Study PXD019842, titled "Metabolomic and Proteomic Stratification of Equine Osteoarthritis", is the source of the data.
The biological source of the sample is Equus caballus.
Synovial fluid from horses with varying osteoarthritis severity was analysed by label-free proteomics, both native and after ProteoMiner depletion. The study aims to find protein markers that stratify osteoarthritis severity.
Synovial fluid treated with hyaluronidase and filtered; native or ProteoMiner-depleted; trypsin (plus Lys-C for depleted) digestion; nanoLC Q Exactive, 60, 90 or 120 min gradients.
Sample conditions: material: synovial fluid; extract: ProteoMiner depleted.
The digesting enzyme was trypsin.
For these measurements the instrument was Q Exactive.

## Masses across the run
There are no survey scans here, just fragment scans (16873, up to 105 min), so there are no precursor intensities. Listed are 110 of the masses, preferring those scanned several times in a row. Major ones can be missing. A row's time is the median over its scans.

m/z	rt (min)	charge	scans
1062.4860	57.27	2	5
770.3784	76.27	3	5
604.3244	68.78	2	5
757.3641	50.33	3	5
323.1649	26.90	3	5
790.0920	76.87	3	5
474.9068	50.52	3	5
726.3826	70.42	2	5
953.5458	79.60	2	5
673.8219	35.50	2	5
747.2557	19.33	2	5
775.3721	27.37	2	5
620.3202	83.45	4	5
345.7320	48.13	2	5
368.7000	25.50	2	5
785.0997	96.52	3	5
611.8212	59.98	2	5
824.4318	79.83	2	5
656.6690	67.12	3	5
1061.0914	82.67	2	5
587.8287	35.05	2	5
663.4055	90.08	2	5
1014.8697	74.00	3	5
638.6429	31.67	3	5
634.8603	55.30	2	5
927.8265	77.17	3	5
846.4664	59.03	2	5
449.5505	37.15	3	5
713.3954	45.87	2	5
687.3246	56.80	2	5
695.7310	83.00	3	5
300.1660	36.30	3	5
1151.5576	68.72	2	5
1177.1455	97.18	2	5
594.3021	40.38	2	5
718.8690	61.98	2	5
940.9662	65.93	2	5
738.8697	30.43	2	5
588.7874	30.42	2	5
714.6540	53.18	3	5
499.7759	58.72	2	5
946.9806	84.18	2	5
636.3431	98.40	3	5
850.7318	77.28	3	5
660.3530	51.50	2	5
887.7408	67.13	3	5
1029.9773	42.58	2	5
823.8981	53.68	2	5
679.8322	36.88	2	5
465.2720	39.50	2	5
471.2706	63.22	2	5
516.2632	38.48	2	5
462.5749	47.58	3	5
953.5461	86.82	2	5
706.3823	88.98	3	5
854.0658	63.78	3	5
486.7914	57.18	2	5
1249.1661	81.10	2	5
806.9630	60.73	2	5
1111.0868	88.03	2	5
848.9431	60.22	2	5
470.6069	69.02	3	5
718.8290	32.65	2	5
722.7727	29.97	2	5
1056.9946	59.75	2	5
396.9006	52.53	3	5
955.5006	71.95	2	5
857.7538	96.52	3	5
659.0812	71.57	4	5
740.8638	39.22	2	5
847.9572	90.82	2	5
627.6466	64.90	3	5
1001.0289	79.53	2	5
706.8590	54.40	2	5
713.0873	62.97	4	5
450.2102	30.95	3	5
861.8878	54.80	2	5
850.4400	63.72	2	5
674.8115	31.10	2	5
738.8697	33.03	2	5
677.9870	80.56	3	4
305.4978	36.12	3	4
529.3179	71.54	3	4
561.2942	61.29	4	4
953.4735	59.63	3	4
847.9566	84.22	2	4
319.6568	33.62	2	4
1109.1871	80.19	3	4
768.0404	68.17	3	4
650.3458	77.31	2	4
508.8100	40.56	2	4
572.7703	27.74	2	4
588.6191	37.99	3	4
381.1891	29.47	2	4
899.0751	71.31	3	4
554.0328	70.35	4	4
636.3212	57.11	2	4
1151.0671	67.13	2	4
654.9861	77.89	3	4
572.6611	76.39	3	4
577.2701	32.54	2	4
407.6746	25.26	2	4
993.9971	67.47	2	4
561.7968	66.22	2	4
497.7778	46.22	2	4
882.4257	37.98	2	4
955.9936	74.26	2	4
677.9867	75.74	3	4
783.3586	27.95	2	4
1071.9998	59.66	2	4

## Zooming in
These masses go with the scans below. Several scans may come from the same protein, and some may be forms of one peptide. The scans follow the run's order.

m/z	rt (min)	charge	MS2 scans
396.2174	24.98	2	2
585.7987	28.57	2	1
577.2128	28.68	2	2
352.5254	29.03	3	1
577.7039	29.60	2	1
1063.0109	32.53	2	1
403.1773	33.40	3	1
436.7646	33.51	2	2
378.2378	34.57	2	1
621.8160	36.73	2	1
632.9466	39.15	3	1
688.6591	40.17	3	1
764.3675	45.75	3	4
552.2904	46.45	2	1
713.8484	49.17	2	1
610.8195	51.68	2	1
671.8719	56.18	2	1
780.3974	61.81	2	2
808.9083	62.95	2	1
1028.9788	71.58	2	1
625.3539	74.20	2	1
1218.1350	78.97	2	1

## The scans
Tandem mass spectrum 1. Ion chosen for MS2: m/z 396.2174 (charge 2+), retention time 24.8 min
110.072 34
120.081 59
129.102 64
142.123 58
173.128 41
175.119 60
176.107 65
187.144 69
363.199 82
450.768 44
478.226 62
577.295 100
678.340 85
Annotated peaks: 175.119 (y1 +R), 363.199 (y3 +ST), 478.226 (y4 +D), 577.295 (y5 +V), 678.340 (y6 +T), 187.144 (a2)
Ranked matches:
1) LTVDSTR | 0.99
Source protein: TBC1 domain family member 21 (TBC1D21, F6PIJ1)

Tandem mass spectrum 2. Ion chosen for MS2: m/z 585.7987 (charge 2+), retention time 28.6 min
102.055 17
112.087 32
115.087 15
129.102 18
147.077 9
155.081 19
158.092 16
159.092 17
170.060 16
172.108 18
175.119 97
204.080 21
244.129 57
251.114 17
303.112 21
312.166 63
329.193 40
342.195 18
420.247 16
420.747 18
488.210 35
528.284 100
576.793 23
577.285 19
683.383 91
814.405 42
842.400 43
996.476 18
Annotated peaks: 175.119 (y1 +R), 329.193 (y3 +PG), 683.383 (y7), 342.195 (y7^2), 420.247 (y8^2 +R), 528.284 (y10^2 +SE), 488.210 (b4), 842.400 (b8), 996.476 (b10 +PG), 158.092 (y1-17), 312.166 (y3-17), 814.405 (a8), 576.793 (precursor-18^2), 577.285 (precursor-17^2), 155.081 (int. PG), 102.055 (imm. E), 112.087 (imm. R-17)
Ranked matches:
1) DSERPSGIPGR | 0.99
Source protein: Ig-like domain-containing protein (A0A3Q2I2H1)

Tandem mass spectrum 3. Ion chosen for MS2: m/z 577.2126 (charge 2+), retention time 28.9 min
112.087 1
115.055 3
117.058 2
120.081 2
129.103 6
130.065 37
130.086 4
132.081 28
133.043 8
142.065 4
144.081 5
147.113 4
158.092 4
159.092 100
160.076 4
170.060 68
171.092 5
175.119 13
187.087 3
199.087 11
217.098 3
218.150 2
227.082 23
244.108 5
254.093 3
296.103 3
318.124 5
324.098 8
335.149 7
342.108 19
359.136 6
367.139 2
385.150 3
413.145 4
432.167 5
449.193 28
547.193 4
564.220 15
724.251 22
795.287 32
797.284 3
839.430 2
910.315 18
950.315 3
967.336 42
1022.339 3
Annotated peaks: 175.119 (y1 +R), 335.149 (y2 +C[Carbamidomethyl]), 449.193 (y3 +N), 564.220 (y4 +D), 724.251 (y5 +C[Carbamidomethyl]), 795.287 (y6 +A), 910.315 (y7 +D), 967.336 (y8 +G), 244.108 (b2 +WG), 359.136 (b3 +D), 158.092 (y1-17), 318.124 (y2-17), 432.167 (y3-17), 547.193 (y4-17), 950.315 (y8-17), 112.087 (imm. R-17), 133.043 (imm. C(cam)), 159.092 (imm. W)
Ranked matches:
1) WGDAC[Carbamidomethyl]DNC[Carbamidomethyl]R | 0.99
Source protein: Cartilage oligomeric matrix protein (COMP, F6U3D3)

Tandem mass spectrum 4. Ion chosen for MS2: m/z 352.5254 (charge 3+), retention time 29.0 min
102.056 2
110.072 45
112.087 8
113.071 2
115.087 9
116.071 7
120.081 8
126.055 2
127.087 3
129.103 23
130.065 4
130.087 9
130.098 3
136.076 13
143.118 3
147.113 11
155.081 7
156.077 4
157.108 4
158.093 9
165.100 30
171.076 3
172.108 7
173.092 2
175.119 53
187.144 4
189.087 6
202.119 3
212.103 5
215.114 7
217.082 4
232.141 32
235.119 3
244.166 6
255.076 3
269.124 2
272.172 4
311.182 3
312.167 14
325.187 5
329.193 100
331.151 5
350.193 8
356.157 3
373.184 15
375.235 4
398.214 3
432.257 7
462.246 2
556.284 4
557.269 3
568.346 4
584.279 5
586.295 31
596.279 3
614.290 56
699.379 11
Compared with scan 2, this peptide measures about 115.03 Da lighter. The peaks in common include scan 2's y1 and y3. Moved by the same mass: that scan's b4 to 373.184 (b3 here).
Annotated peaks: 175.119 (y1 +R), 232.141 (y2 +G), 329.193 (y3 +P), 165.100 (y3^2), 217.082 (b2 +SE), 373.184 (b3 +R), 557.269 (b5 +PS), 614.290 (b6 +G), 157.108 (y1-18), 158.093 (y1-17), 215.114 (y2-17), 311.182 (y3-18), 312.167 (y3-17), 356.157 (b3-17), 596.279 (b6-18), 189.087 (a2), 586.295 (a6), 127.087 (int. PG-28), 155.081 (int. PG), 325.187 (int. GIPG), 398.214 (int. RPSG), 102.056 (imm. E), 112.087 (imm. R-17)
Ranked matches:
1) SERPSGIPGR | 0.99
Source protein: Ig-like domain-containing protein (A0A3Q2I2H1)

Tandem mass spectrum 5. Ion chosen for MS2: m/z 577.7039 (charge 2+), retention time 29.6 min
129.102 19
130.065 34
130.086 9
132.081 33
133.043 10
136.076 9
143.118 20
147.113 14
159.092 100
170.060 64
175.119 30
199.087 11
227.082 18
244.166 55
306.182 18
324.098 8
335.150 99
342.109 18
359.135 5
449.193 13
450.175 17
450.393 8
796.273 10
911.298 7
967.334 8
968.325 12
Relative to scan 3, the neutral mass is about 0.98 Da heavier. Shared peaks include that scan's b3, y1 and y2. Moved by the same mass: that scan's y3 to 450.175, y6 to 796.273, y7 to 911.298, y8 to 968.325.
Annotated peaks: 175.119 (y1 +R), 335.150 (y2 +C[Carbamidomethyl]), 450.175 (y3 +N[Deamidated]), 796.273 (y6 +AC[Carbamidomethyl]D), 911.298 (y7 +D), 968.325 (y8 +G), 359.135 (b3 +WGD), 133.043 (imm. C(cam)), 159.092 (imm. W)
Ranked matches:
1) WGDAC[Carbamidomethyl]DN[Deamidated]C[Carbamidomethyl]R | 0.99
Source protein: Cartilage oligomeric matrix protein (COMP, F6U3D3)

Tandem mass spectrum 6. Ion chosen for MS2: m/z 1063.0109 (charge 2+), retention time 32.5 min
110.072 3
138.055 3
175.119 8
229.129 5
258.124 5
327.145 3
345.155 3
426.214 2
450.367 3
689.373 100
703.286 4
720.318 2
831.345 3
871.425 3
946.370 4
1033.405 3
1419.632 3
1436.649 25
Annotated peaks: 175.119 (y1 +R), 689.373 (y6), 1436.649 (b14), 871.425 (y9-17), 1419.632 (b14-17)
Ranked matches:
1) NYTGESQTERAAAGAAFPQR | 0.60
Source protein: Coiled-coil domain containing 117 (CCDC117, F7BXK0), if the peptide is right

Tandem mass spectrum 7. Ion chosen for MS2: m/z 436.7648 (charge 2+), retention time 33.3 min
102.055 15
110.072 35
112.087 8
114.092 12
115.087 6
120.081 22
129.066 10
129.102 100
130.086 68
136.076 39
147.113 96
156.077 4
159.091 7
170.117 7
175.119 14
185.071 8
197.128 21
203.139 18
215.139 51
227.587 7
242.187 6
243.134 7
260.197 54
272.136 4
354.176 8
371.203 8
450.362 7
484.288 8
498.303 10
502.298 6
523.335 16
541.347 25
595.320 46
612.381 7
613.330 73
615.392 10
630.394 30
Annotated peaks: 147.113 (y1 +K), 260.197 (y2 +I), 630.394 (y5 +VRD), 243.134 (b2 +EI), 498.303 (b4 +VR), 613.330 (b5 +D), 129.102 (y1-18), 130.086 (y1-17), 242.187 (y2-18), 612.381 (y5-18), 595.320 (b5-18), 102.055 (a1), 215.139 (a2), 272.136 (int. RD), 371.203 (int. VRD), 484.288 (int. IVRD), 112.087 (imm. R-17)
Ranked matches:
1) EIVRDIK | 0.60

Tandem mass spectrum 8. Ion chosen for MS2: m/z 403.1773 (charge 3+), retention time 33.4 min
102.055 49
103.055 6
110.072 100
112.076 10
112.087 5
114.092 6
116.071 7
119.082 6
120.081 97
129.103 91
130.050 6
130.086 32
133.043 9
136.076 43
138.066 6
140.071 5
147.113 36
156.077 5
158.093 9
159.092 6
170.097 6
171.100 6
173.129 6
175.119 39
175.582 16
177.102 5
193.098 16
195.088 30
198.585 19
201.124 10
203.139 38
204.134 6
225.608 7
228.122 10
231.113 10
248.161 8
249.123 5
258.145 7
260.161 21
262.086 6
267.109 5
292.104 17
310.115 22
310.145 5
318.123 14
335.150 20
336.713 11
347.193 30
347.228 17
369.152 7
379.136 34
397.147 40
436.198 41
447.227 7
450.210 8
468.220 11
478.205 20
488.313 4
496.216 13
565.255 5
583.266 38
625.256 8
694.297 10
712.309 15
Annotated peaks: 175.119 (y1 +R), 335.150 (y2 +C[Carbamidomethyl]), 436.198 (y3 +T), 583.266 (y4 +F), 712.309 (y5 +E), 195.088 (b2 +HG), 310.115 (b3 +D), 397.147 (b4 +S), 496.216 (b5 +V), 625.256 (b6 +E), 158.093 (y1-17), 318.123 (y2-17), 565.255 (y4-18), 694.297 (y5-18), 292.104 (b3-18), 379.136 (b4-18), 478.205 (b5-18), 369.152 (a4), 468.220 (a5), 231.113 (int. FT-18), 249.123 (int. FT), 262.086 (int. TC[Carbamidomethyl]), 102.055 (imm. E), 110.072 (imm. H), 112.087 (imm. R-17), 120.081 (imm. F), 133.043 (imm. C(cam))
Ranked matches:
1) HGDSVEFTC[Carbamidomethyl]R | 0.99
Source protein: Complement factor H (CFH, F7E3H8)

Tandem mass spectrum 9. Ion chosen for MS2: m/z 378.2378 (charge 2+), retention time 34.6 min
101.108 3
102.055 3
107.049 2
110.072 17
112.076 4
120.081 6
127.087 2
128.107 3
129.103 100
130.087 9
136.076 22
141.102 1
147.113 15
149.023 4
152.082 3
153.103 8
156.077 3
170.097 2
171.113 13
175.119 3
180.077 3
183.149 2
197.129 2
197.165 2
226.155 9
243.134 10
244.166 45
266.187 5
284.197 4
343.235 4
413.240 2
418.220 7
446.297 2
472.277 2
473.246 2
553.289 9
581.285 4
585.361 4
Annotated peaks: 147.113 (y1 +K), 244.166 (y2 +P), 343.235 (y3 +V), 472.277 (y4 +E), 585.361 (y5 +L), 171.113 (b2 +GL), 284.197 (b3 +L), 413.240 (b4 +E), 129.103 (y1-18), 130.087 (y1-17), 226.155 (y2-18), 153.103 (b2-18), 266.187 (b3-18), 101.108 (imm. K), 102.055 (imm. E)
Ranked matches:
1) GLLEVPK | 0.50
2) GILEVPK | 0.50
These differ only by I and L, which have the same mass.
Source protein: RecQ-mediated genome instability protein 1 (RMI1, A0A9L0SBX4)

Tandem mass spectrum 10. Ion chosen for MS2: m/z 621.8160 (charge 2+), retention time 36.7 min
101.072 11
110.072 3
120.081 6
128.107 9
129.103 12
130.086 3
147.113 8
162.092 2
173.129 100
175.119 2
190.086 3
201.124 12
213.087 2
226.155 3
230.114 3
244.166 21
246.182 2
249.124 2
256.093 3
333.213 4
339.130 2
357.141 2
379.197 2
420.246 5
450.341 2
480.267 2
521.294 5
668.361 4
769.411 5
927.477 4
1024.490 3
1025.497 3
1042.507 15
Annotated peaks: 147.113 (y1 +K), 246.182 (y2 +V), 333.213 (y3 +S), 420.246 (y4 +S), 521.294 (y5 +T), 668.361 (y6 +F), 769.411 (y7 +T), 927.477 (y9 +GT), 1042.507 (y10 +D), 201.124 (b2 +TV), 129.103 (y1-18), 130.086 (y1-17), 1024.490 (y10-18), 173.129 (a2), 249.124 (int. TF), 120.081 (imm. F), 1025.497 (y10-18 13C)
Ranked matches:
1) TVDGTTFTSSVK | 0.99
Source protein: Inter-alpha-trypsin inhibitor heavy chain 2 (ITIH2, F7DAF6)

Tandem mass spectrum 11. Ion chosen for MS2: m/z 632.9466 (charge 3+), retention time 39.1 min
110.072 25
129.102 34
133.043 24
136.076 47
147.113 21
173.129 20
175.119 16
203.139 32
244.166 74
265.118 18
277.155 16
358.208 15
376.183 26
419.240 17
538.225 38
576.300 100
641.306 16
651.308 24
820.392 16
Annotated peaks: no assignments
Ranked matches: no peptide assigned

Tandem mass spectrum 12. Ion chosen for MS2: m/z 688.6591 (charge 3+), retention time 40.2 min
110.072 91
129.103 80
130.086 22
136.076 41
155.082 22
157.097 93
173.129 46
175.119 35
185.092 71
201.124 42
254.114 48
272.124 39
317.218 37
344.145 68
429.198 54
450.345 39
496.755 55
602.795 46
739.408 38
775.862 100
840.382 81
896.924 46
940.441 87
Annotated peaks: 175.119 (y1 +R), 496.755 (y8^2), 602.795 (y10^2 +PD), 775.862 (y13^2 +SC[Carbamidomethyl]V), 840.382 (y14^2 +E), 896.924 (y15^2 +L), 940.441 (y16^2 +S), 185.092 (b2 +SP), 272.124 (b3 +S), 254.114 (b3-18), 157.097 (a2), 173.129 (int. SL-28), 201.124 (int. SL), 136.076 (imm. Y)
Ranked matches:
1) SPSLESC[Carbamidomethyl]VPDRGQQYQGR | 0.90
Source protein: Prothrombin (F2, F7BFJ1)

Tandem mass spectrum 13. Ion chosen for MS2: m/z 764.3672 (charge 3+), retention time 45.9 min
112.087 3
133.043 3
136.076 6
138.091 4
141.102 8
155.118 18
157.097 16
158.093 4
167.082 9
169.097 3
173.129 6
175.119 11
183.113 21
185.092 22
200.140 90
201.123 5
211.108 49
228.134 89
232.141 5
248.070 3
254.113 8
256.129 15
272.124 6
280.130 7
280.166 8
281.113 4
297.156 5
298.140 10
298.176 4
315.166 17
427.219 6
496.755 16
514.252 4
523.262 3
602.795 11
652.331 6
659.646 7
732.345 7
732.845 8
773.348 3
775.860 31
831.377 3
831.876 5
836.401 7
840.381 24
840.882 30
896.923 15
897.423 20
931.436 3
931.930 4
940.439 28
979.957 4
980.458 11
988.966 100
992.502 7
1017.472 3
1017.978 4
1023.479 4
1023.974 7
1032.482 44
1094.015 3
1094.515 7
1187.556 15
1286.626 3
Relative to scan 12, the neutral mass is about 227.12 Da heavier. The peaks in common include scan 12's y1, y8^2, y10^2, y13^2, y14^2, y15^2 and y16^2.
Annotated peaks: 175.119 (y1 +R), 232.141 (y2 +G), 523.262 (y4 +YQ), 836.401 (y7 +GQQ), 992.502 (y8 +R), 496.755 (y8^2), 602.795 (y10^2 +PD), 652.331 (y11^2 +V), 732.345 (y12^2 +C[Carbamidomethyl]), 775.860 (y13^2 +S), 840.381 (y14^2 +E), 896.923 (y15^2 +L), 940.439 (y16^2 +S), 988.966 (y17^2 +P), 659.646 (y17^3), 1032.482 (y18^2 +S), 228.134 (b2 +NL), 315.166 (b3 +S), 158.093 (y1-17), 1187.556 (y10-17), 1286.626 (y11-17), 831.377 (y14-18^2), 831.876 (y14-17^2), 931.436 (y16-18^2), 931.930 (y16-17^2), 979.957 (y17-18^2), 980.458 (y17-17^2), 1023.479 (y18-18^2), 1023.974 (y18-17^2), 211.108 (b2-17), 297.156 (b3-18), 298.140 (b3-17), 200.140 (a2), 157.097 (int. SP-28), 167.082 (int. SP-18), 173.129 (int. LS-28), 183.113 (int. LS-18), 185.092 (int. SP), 201.123 (int. LS), 248.070 (int. SC[Carbamidomethyl]), 254.113 (int. SPS-18), 272.124 (int. SPS), 280.166 (int. LSP-18), 298.176 (int. LSP), 427.219 (int. PSLE), 514.252 (int. PSLES), 112.087 (imm. R-17), 133.043 (imm. C(cam)), 136.076 (imm. Y), 732.845 (y12^2 13C), 840.882 (y14^2 13C), 897.423 (y15^2 13C)
Ranked matches:
1) NLSPSLESC[Carbamidomethyl]VPDRGQQYQGR | 0.99
Source protein: Prothrombin (F2, F7BFJ1)

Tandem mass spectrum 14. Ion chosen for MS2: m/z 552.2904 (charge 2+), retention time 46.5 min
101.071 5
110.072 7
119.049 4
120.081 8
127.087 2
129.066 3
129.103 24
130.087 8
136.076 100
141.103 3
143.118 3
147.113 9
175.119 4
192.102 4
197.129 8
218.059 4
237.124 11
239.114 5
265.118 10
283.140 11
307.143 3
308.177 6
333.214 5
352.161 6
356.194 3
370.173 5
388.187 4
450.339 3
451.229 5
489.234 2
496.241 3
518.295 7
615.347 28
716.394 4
Annotated peaks: 147.113 (y1 +K), 333.214 (y3 +SV), 518.295 (y5 +GQ), 615.347 (y6 +P), 308.177 (y6^2), 716.394 (y7 +T), 388.187 (b3 +[Gln->pyro-Glu]-QIY), 489.234 (b4 +T), 129.103 (y1-18), 130.087 (y1-17), 370.173 (b3-18), 197.129 (a2), 237.124 (int. YT-28), 265.118 (int. YT), 283.140 (int. PGQ), 101.071 (imm. Q), 136.076 (imm. Y)
Ranked matches:
1) [Gln->pyro-Glu]-QIYTPGQSVK | 0.99
Source protein: Alpha-2-macroglobulin (A2M, F6QAD8)

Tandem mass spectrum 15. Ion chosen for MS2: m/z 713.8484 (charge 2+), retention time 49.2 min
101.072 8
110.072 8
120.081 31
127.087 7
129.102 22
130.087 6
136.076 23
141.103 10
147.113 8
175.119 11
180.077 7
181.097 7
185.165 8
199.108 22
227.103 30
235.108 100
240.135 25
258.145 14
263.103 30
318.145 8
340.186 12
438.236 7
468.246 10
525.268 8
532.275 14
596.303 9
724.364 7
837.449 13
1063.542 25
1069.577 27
Annotated peaks: 147.113 (y1 +K), 438.236 (y3 +YQ), 525.268 (y4 +S), 596.303 (y5 +A), 724.364 (y6 +Q), 837.449 (y7 +L), 1063.542 (y9 +PE), 532.275 (y9^2), 263.103 (b2 +DF), 129.102 (y1-18), 130.087 (y1-17), 258.145 (y2-17), 235.108 (a2), 181.097 (int. TP-18), 199.108 (int. TP), 227.103 (int. PE), 340.186 (int. PEL), 468.246 (int. PELQ), 101.072 (imm. Q), 120.081 (imm. F), 136.076 (imm. Y)
Ranked matches:
1) DFTPELQASYQK | 0.99
Source protein: Hemoglobin subunit beta (HBB, P02062) (or a close relative)

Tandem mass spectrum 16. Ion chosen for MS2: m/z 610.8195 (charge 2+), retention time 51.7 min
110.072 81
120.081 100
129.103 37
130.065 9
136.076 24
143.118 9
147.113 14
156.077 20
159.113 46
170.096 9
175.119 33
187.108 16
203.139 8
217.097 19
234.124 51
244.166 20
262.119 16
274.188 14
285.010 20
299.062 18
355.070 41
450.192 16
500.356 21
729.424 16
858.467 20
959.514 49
Annotated peaks: 175.119 (y1 +R), 274.188 (y2 +V), 500.356 (y4 +LL), 729.424 (y6 +ND), 858.467 (y7 +E), 959.514 (y8 +T), 262.119 (b2 +NF), 234.124 (a2), 120.081 (imm. F)
Ranked matches:
1) NFTENDLLVR | 0.99
Source protein: Prothrombin (F2, F7BFJ1)

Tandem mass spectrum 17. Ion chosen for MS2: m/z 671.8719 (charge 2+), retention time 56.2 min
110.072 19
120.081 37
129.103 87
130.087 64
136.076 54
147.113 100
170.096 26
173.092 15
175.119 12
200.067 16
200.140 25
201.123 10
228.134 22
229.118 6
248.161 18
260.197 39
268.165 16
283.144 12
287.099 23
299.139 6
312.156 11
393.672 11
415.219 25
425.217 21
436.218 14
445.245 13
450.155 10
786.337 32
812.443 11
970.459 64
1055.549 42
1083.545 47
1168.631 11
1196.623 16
Annotated peaks: 147.113 (y1 +K), 260.197 (y2 +L), 287.099 (b2 +[Carbamidomethyl]-DN), 786.337 (b6), 393.672 (b6^2), 970.459 (b8 +IA), 1083.545 (b9 +L), 1196.623 (b10 +L), 129.103 (y1-18), 130.087 (y1-17), 1055.549 (a9), 1168.631 (a10), 200.140 (int. NL-28), 201.123 (int. LD-28), 228.134 (int. NL), 229.118 (int. LD)
Ranked matches:
1) [Carbamidomethyl]-DNLDRDIALLK | 0.60
2) D[Carbamidomethyl]NLDRDIALLK | 0.10
Localization is not certain.
Source protein: Prothrombin (F2, F7BFJ1), if the peptide is right

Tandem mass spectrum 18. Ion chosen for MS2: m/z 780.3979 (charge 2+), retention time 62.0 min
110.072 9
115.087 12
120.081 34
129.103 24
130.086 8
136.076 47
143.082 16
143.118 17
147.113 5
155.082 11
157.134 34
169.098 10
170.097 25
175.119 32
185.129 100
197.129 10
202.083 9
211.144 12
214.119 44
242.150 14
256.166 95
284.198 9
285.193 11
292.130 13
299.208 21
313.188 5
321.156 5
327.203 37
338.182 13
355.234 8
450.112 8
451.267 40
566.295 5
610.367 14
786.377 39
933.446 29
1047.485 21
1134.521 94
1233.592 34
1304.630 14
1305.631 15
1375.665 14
Annotated peaks: 175.119 (y1 +R), 338.182 (y2 +Y), 451.267 (y3 +L), 566.295 (y4 +D), 786.377 (y6 +GY), 933.446 (y7 +F), 1047.485 (y8 +N), 1134.521 (y9 +S), 1233.592 (y10 +V), 1304.630 (y11 +A), 1375.665 (y12 +A), 185.129 (b2 +LA), 256.166 (b3 +A), 327.203 (b4 +A), 321.156 (y2-17), 157.134 (a2), 299.208 (a4), 115.087 (int. AA-28), 143.082 (int. AA), 202.083 (int. SN), 214.119 (int. AAA), 242.150 (int. AAV), 313.188 (int. AAAV), 120.081 (imm. F), 136.076 (imm. Y), 1305.631 (y11 13C)
Ranked matches:
1) LAAAVSNFGYDLYR | 0.99
Source protein: Serpin family F member 1 (SERPINF1, A0A9L0TIY3)

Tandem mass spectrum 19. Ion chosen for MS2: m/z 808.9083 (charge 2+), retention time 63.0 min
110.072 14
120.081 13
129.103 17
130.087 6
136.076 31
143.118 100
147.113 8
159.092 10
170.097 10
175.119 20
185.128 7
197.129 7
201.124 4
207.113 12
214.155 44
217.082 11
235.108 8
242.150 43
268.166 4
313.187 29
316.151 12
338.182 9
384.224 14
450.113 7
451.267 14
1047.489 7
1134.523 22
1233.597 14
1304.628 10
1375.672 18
Compared with scan 18, this peptide measures about 57.02 Da heavier. Recurring here: that scan's y1, y2, y3, y8, y9, y10, y11 and y12. Shifted by that mass: that scan's b2 to 242.150, b3 to 313.187, b4 to 384.224.
Annotated peaks: 175.119 (y1 +R), 338.182 (y2 +Y), 451.267 (y3 +L), 1047.489 (y8), 1134.523 (y9 +S), 1233.597 (y10 +V), 1304.628 (y11 +A), 1375.672 (y12 +A), 242.150 (b2 +[Carbamidomethyl]-LA), 313.187 (b3 +A), 384.224 (b4 +A), 143.118 (a1), 214.155 (a2), 120.081 (imm. F), 136.076 (imm. Y)
Ranked matches:
1) [Carbamidomethyl]-LAAAVSNFGYDLYR | 0.65
Source protein: Serpin family F member 1 (SERPINF1, A0A9L0TIY3), if the peptide is right

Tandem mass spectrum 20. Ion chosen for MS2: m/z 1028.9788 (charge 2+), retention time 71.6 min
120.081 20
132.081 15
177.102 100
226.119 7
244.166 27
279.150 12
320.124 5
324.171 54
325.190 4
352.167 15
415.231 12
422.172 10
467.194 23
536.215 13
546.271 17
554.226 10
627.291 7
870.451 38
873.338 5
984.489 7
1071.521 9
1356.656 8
Annotated peaks: 244.166 (y2 +PK), 415.231 (y4 +GN), 546.271 (y5 +M), 870.451 (y9), 984.489 (y10 +N), 1071.521 (y11 +S), 1356.656 (y14 +GDL), 352.167 (b2 +[Carbamidomethyl]-FF), 467.194 (b3 +D), 554.226 (b4 +S), 873.338 (b7 +FGD), 536.215 (b4-18), 177.102 (a1), 324.171 (a2), 226.119 (int. PGA), 320.124 (int. FGD), 120.081 (imm. F)
Ranked matches:
1) [Carbamidomethyl]-FFDSFGDLSNPGAVMGNPK | 0.75
Source protein: Hemoglobin subunit beta (HBB, P02062) (or a close relative), if the peptide is right

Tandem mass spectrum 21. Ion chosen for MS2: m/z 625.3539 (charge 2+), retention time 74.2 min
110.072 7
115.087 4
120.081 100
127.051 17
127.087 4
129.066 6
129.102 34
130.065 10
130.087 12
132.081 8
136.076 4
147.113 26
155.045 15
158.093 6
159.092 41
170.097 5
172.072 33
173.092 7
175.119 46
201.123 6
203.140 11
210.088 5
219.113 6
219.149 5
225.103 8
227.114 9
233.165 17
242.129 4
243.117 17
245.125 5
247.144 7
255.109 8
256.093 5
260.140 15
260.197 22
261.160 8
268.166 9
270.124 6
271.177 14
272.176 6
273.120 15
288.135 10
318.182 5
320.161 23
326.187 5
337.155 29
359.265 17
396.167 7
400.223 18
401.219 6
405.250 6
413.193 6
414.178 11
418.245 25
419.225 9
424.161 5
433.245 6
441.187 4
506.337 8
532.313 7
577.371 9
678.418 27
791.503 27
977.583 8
Annotated peaks: 147.113 (y1 +K), 260.197 (y2 +L), 359.265 (y3 +V), 506.337 (y4 +F), 577.371 (y5 +A), 678.418 (y6 +T), 791.503 (y7 +L), 977.583 (y8 +W), 172.072 (b2 +GN), 273.120 (b3 +T), 129.102 (y1-18), 130.087 (y1-17), 155.045 (b2-17), 255.109 (b3-18), 256.093 (b3-17), 441.187 (b4-18), 245.125 (a3), 173.092 (int. TA), 219.113 (int. AF), 219.149 (int. FV-28), 247.144 (int. FV), 260.140 (int. TW-28), 270.124 (int. TW-18), 288.135 (int. TW), 318.182 (int. AFV), 320.161 (int. TAF), 401.219 (int. TWL), 433.245 (int. LTAF), 120.081 (imm. F), 159.092 (imm. W)
Ranked matches:
1) GNTWLTAFVLK | 0.99
Source protein: Alpha-2-macroglobulin (A2M, F6QAD8)

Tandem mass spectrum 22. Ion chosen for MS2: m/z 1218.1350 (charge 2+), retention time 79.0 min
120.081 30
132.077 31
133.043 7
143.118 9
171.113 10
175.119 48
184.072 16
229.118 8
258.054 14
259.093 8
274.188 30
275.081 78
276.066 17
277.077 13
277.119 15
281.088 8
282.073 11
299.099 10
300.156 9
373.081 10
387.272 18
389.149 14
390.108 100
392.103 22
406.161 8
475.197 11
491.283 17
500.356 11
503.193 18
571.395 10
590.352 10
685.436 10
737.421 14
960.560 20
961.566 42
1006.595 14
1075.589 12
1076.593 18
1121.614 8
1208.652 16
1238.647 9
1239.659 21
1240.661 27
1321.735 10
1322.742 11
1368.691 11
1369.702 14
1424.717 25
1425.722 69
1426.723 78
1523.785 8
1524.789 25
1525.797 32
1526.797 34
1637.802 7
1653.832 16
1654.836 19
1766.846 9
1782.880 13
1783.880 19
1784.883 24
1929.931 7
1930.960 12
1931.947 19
Annotated peaks: 491.283 (y5), 590.352 (y6 +V), 737.421 (y7 +F), 1006.595 (y10 +GLV), 1121.614 (y11 +N[Deamidated]), 1208.652 (y12 +S), 1321.735 (y13 +L), 171.113 (b2 +GI), 300.156 (b3 +E), 143.118 (a2), 120.081 (imm. F), 1322.742 (y13 13C)
Ranked matches:
1) GIEAGSEDLEILSN[Deamidated]GLVFVSSGLK | 0.90
Source protein: Paraoxonase (PON1, A0A9L0T0M3)

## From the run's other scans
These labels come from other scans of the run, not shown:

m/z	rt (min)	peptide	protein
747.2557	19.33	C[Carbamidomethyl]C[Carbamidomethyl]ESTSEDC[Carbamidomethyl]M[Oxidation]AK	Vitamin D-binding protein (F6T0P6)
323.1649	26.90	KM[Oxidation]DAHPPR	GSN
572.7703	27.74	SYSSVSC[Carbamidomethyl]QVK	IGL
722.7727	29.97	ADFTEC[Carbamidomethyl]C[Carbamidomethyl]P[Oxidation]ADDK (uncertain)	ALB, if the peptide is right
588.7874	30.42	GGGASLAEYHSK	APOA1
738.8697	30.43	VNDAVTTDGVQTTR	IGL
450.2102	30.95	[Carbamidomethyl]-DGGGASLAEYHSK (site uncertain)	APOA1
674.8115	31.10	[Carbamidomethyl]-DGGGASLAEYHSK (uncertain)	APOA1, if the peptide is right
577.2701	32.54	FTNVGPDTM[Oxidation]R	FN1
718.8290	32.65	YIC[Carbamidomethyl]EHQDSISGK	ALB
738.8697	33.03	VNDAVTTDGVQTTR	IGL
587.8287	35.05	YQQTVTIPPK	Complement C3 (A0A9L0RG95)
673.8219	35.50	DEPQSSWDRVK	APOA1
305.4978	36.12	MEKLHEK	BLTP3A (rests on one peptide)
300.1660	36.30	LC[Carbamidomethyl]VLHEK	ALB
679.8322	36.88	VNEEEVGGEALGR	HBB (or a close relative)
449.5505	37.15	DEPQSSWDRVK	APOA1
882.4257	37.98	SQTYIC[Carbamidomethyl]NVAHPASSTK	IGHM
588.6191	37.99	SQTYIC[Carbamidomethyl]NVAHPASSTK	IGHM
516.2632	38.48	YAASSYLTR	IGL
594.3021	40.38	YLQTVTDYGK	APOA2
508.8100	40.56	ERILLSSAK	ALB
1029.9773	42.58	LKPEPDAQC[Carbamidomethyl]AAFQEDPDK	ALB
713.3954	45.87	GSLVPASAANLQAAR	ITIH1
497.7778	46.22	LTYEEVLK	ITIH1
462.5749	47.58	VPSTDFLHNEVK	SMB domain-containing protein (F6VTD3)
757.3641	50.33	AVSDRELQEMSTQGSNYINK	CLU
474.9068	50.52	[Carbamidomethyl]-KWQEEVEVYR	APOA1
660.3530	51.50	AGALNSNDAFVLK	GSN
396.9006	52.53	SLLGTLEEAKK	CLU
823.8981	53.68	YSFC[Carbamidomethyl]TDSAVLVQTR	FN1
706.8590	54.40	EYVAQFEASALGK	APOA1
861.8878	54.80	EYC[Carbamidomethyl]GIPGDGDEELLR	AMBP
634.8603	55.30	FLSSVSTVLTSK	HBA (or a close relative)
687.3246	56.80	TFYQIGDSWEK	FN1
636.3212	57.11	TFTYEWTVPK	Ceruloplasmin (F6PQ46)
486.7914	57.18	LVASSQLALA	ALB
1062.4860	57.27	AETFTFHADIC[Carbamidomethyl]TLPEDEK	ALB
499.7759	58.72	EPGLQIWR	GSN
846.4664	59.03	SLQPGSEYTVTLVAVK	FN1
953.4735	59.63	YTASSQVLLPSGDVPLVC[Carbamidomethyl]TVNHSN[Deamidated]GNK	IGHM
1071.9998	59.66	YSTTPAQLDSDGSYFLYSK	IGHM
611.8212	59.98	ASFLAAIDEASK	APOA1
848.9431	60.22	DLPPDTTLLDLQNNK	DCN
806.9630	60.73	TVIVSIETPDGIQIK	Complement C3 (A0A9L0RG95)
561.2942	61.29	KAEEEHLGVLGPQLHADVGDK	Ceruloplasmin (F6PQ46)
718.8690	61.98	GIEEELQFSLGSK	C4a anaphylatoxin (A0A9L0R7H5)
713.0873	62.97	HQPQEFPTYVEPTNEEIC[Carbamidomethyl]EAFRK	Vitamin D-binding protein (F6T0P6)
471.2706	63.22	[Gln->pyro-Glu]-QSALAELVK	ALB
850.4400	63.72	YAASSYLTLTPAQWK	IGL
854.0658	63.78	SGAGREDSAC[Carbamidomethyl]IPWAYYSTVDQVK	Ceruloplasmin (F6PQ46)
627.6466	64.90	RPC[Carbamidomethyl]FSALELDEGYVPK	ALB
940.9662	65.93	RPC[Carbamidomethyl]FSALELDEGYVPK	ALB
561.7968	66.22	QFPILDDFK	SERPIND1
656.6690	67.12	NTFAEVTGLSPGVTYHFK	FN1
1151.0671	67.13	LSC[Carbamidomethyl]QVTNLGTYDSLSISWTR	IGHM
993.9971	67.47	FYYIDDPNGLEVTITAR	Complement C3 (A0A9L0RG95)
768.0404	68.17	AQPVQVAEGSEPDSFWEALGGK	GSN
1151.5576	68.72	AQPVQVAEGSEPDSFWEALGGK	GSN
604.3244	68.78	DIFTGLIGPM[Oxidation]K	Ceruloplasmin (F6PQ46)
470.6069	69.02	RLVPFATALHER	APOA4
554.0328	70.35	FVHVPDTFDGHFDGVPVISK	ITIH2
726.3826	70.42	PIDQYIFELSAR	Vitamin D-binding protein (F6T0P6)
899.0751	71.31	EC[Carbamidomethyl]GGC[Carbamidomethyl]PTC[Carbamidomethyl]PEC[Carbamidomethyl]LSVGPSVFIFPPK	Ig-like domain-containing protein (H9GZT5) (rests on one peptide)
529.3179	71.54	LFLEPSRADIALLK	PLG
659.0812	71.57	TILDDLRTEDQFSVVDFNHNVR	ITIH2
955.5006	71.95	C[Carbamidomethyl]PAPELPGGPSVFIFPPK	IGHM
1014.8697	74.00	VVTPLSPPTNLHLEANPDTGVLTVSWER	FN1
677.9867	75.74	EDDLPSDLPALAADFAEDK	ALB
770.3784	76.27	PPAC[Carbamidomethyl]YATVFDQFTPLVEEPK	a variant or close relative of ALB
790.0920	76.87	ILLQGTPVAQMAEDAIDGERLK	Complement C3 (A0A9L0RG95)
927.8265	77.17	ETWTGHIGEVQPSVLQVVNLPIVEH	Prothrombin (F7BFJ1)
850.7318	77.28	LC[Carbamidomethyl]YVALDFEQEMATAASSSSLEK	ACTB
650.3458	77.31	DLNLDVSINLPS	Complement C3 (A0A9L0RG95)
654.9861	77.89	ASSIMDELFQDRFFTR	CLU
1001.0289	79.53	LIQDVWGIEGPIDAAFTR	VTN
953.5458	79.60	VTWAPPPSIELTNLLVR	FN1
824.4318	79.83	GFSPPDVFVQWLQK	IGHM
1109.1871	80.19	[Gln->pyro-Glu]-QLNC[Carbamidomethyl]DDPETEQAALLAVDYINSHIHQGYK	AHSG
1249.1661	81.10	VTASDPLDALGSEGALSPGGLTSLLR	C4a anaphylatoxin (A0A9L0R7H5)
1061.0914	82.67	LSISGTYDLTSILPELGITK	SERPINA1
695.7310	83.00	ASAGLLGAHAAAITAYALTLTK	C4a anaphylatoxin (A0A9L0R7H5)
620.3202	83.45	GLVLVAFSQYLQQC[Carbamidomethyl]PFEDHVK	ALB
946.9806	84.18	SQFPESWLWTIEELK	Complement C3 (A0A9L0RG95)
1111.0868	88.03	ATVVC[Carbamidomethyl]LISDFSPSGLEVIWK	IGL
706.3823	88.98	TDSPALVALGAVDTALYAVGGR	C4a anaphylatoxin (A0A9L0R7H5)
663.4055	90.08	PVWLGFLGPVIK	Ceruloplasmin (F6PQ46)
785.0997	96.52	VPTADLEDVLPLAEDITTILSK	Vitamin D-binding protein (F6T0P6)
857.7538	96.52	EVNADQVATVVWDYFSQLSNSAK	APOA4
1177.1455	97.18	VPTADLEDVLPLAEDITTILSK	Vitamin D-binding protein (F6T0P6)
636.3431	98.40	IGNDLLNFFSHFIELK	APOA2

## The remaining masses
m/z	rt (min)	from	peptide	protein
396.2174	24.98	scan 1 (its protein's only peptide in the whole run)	LTVDSTR	TBC1D21 (rests on one peptide)
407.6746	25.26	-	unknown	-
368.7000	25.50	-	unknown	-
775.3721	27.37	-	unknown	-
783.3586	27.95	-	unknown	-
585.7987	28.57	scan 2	DSERPSGIPGR	Ig-like domain-containing protein (A0A3Q2I2H1)
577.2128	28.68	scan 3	WGDAC[Carbamidomethyl]DNC[Carbamidomethyl]R	COMP
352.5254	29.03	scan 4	SERPSGIPGR	Ig-like domain-containing protein (A0A3Q2I2H1)
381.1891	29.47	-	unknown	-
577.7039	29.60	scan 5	WGDAC[Carbamidomethyl]DN[Deamidated]C[Carbamidomethyl]R	COMP
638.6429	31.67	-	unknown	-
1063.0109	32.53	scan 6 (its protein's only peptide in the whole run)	NYTGESQTERAAAGAAFPQR (uncertain)	CCDC117, if the peptide is right (rests on one peptide)
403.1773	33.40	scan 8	HGDSVEFTC[Carbamidomethyl]R	CFH
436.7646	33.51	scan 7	EIVRDIK (uncertain)	-
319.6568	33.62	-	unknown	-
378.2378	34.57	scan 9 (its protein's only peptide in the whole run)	GLLEVPK (I or L uncertain)	RMI1 (rests on one peptide)
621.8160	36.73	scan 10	TVDGTTFTSSVK	ITIH2
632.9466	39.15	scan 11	unknown	-
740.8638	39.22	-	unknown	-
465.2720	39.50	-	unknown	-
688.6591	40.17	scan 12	SPSLESC[Carbamidomethyl]VPDRGQQYQGR	Prothrombin (F7BFJ1)
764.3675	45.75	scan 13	NLSPSLESC[Carbamidomethyl]VPDRGQQYQGR	Prothrombin (F7BFJ1)
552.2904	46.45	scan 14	[Gln->pyro-Glu]-QIYTPGQSVK	A2M
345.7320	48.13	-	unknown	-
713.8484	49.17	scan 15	DFTPELQASYQK	HBB (or a close relative)
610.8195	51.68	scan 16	NFTENDLLVR	Prothrombin (F7BFJ1)
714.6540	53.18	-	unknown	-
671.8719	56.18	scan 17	[Carbamidomethyl]-DNLDRDIALLK (uncertain)	Prothrombin (F7BFJ1), if the peptide is right
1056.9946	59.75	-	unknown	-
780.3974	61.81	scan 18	LAAAVSNFGYDLYR	SERPINF1
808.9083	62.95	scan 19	[Carbamidomethyl]-LAAAVSNFGYDLYR (uncertain)	SERPINF1, if the peptide is right
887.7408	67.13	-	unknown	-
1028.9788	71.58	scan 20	[Carbamidomethyl]-FFDSFGDLSNPGAVMGNPK (uncertain)	HBB (or a close relative), if the peptide is right
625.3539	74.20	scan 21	GNTWLTAFVLK	A2M
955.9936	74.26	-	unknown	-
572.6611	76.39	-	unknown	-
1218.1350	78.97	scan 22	GIEAGSEDLEILSN[Deamidated]GLVFVSSGLK	PON1
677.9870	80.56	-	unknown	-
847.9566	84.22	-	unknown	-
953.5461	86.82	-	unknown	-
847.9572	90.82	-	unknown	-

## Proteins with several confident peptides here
- Scans 2 and 4: 2 peptides of Ig-like domain-containing protein (A0A3Q2I2H1). These scans cover residues 50-60 of its 100 residues.
- Scans 12, 13 and 16: 3 peptides of Prothrombin (F2, F7BFJ1). These scans cover residues 205-224 and 416-425 of its 622 residues. Scan 17 may belong here too.
- Scans 14 and 21: 2 peptides of Alpha-2-macroglobulin (A2M, F6QAD8). These scans cover residues 136-145 and 1032-1042 of its 1467 residues.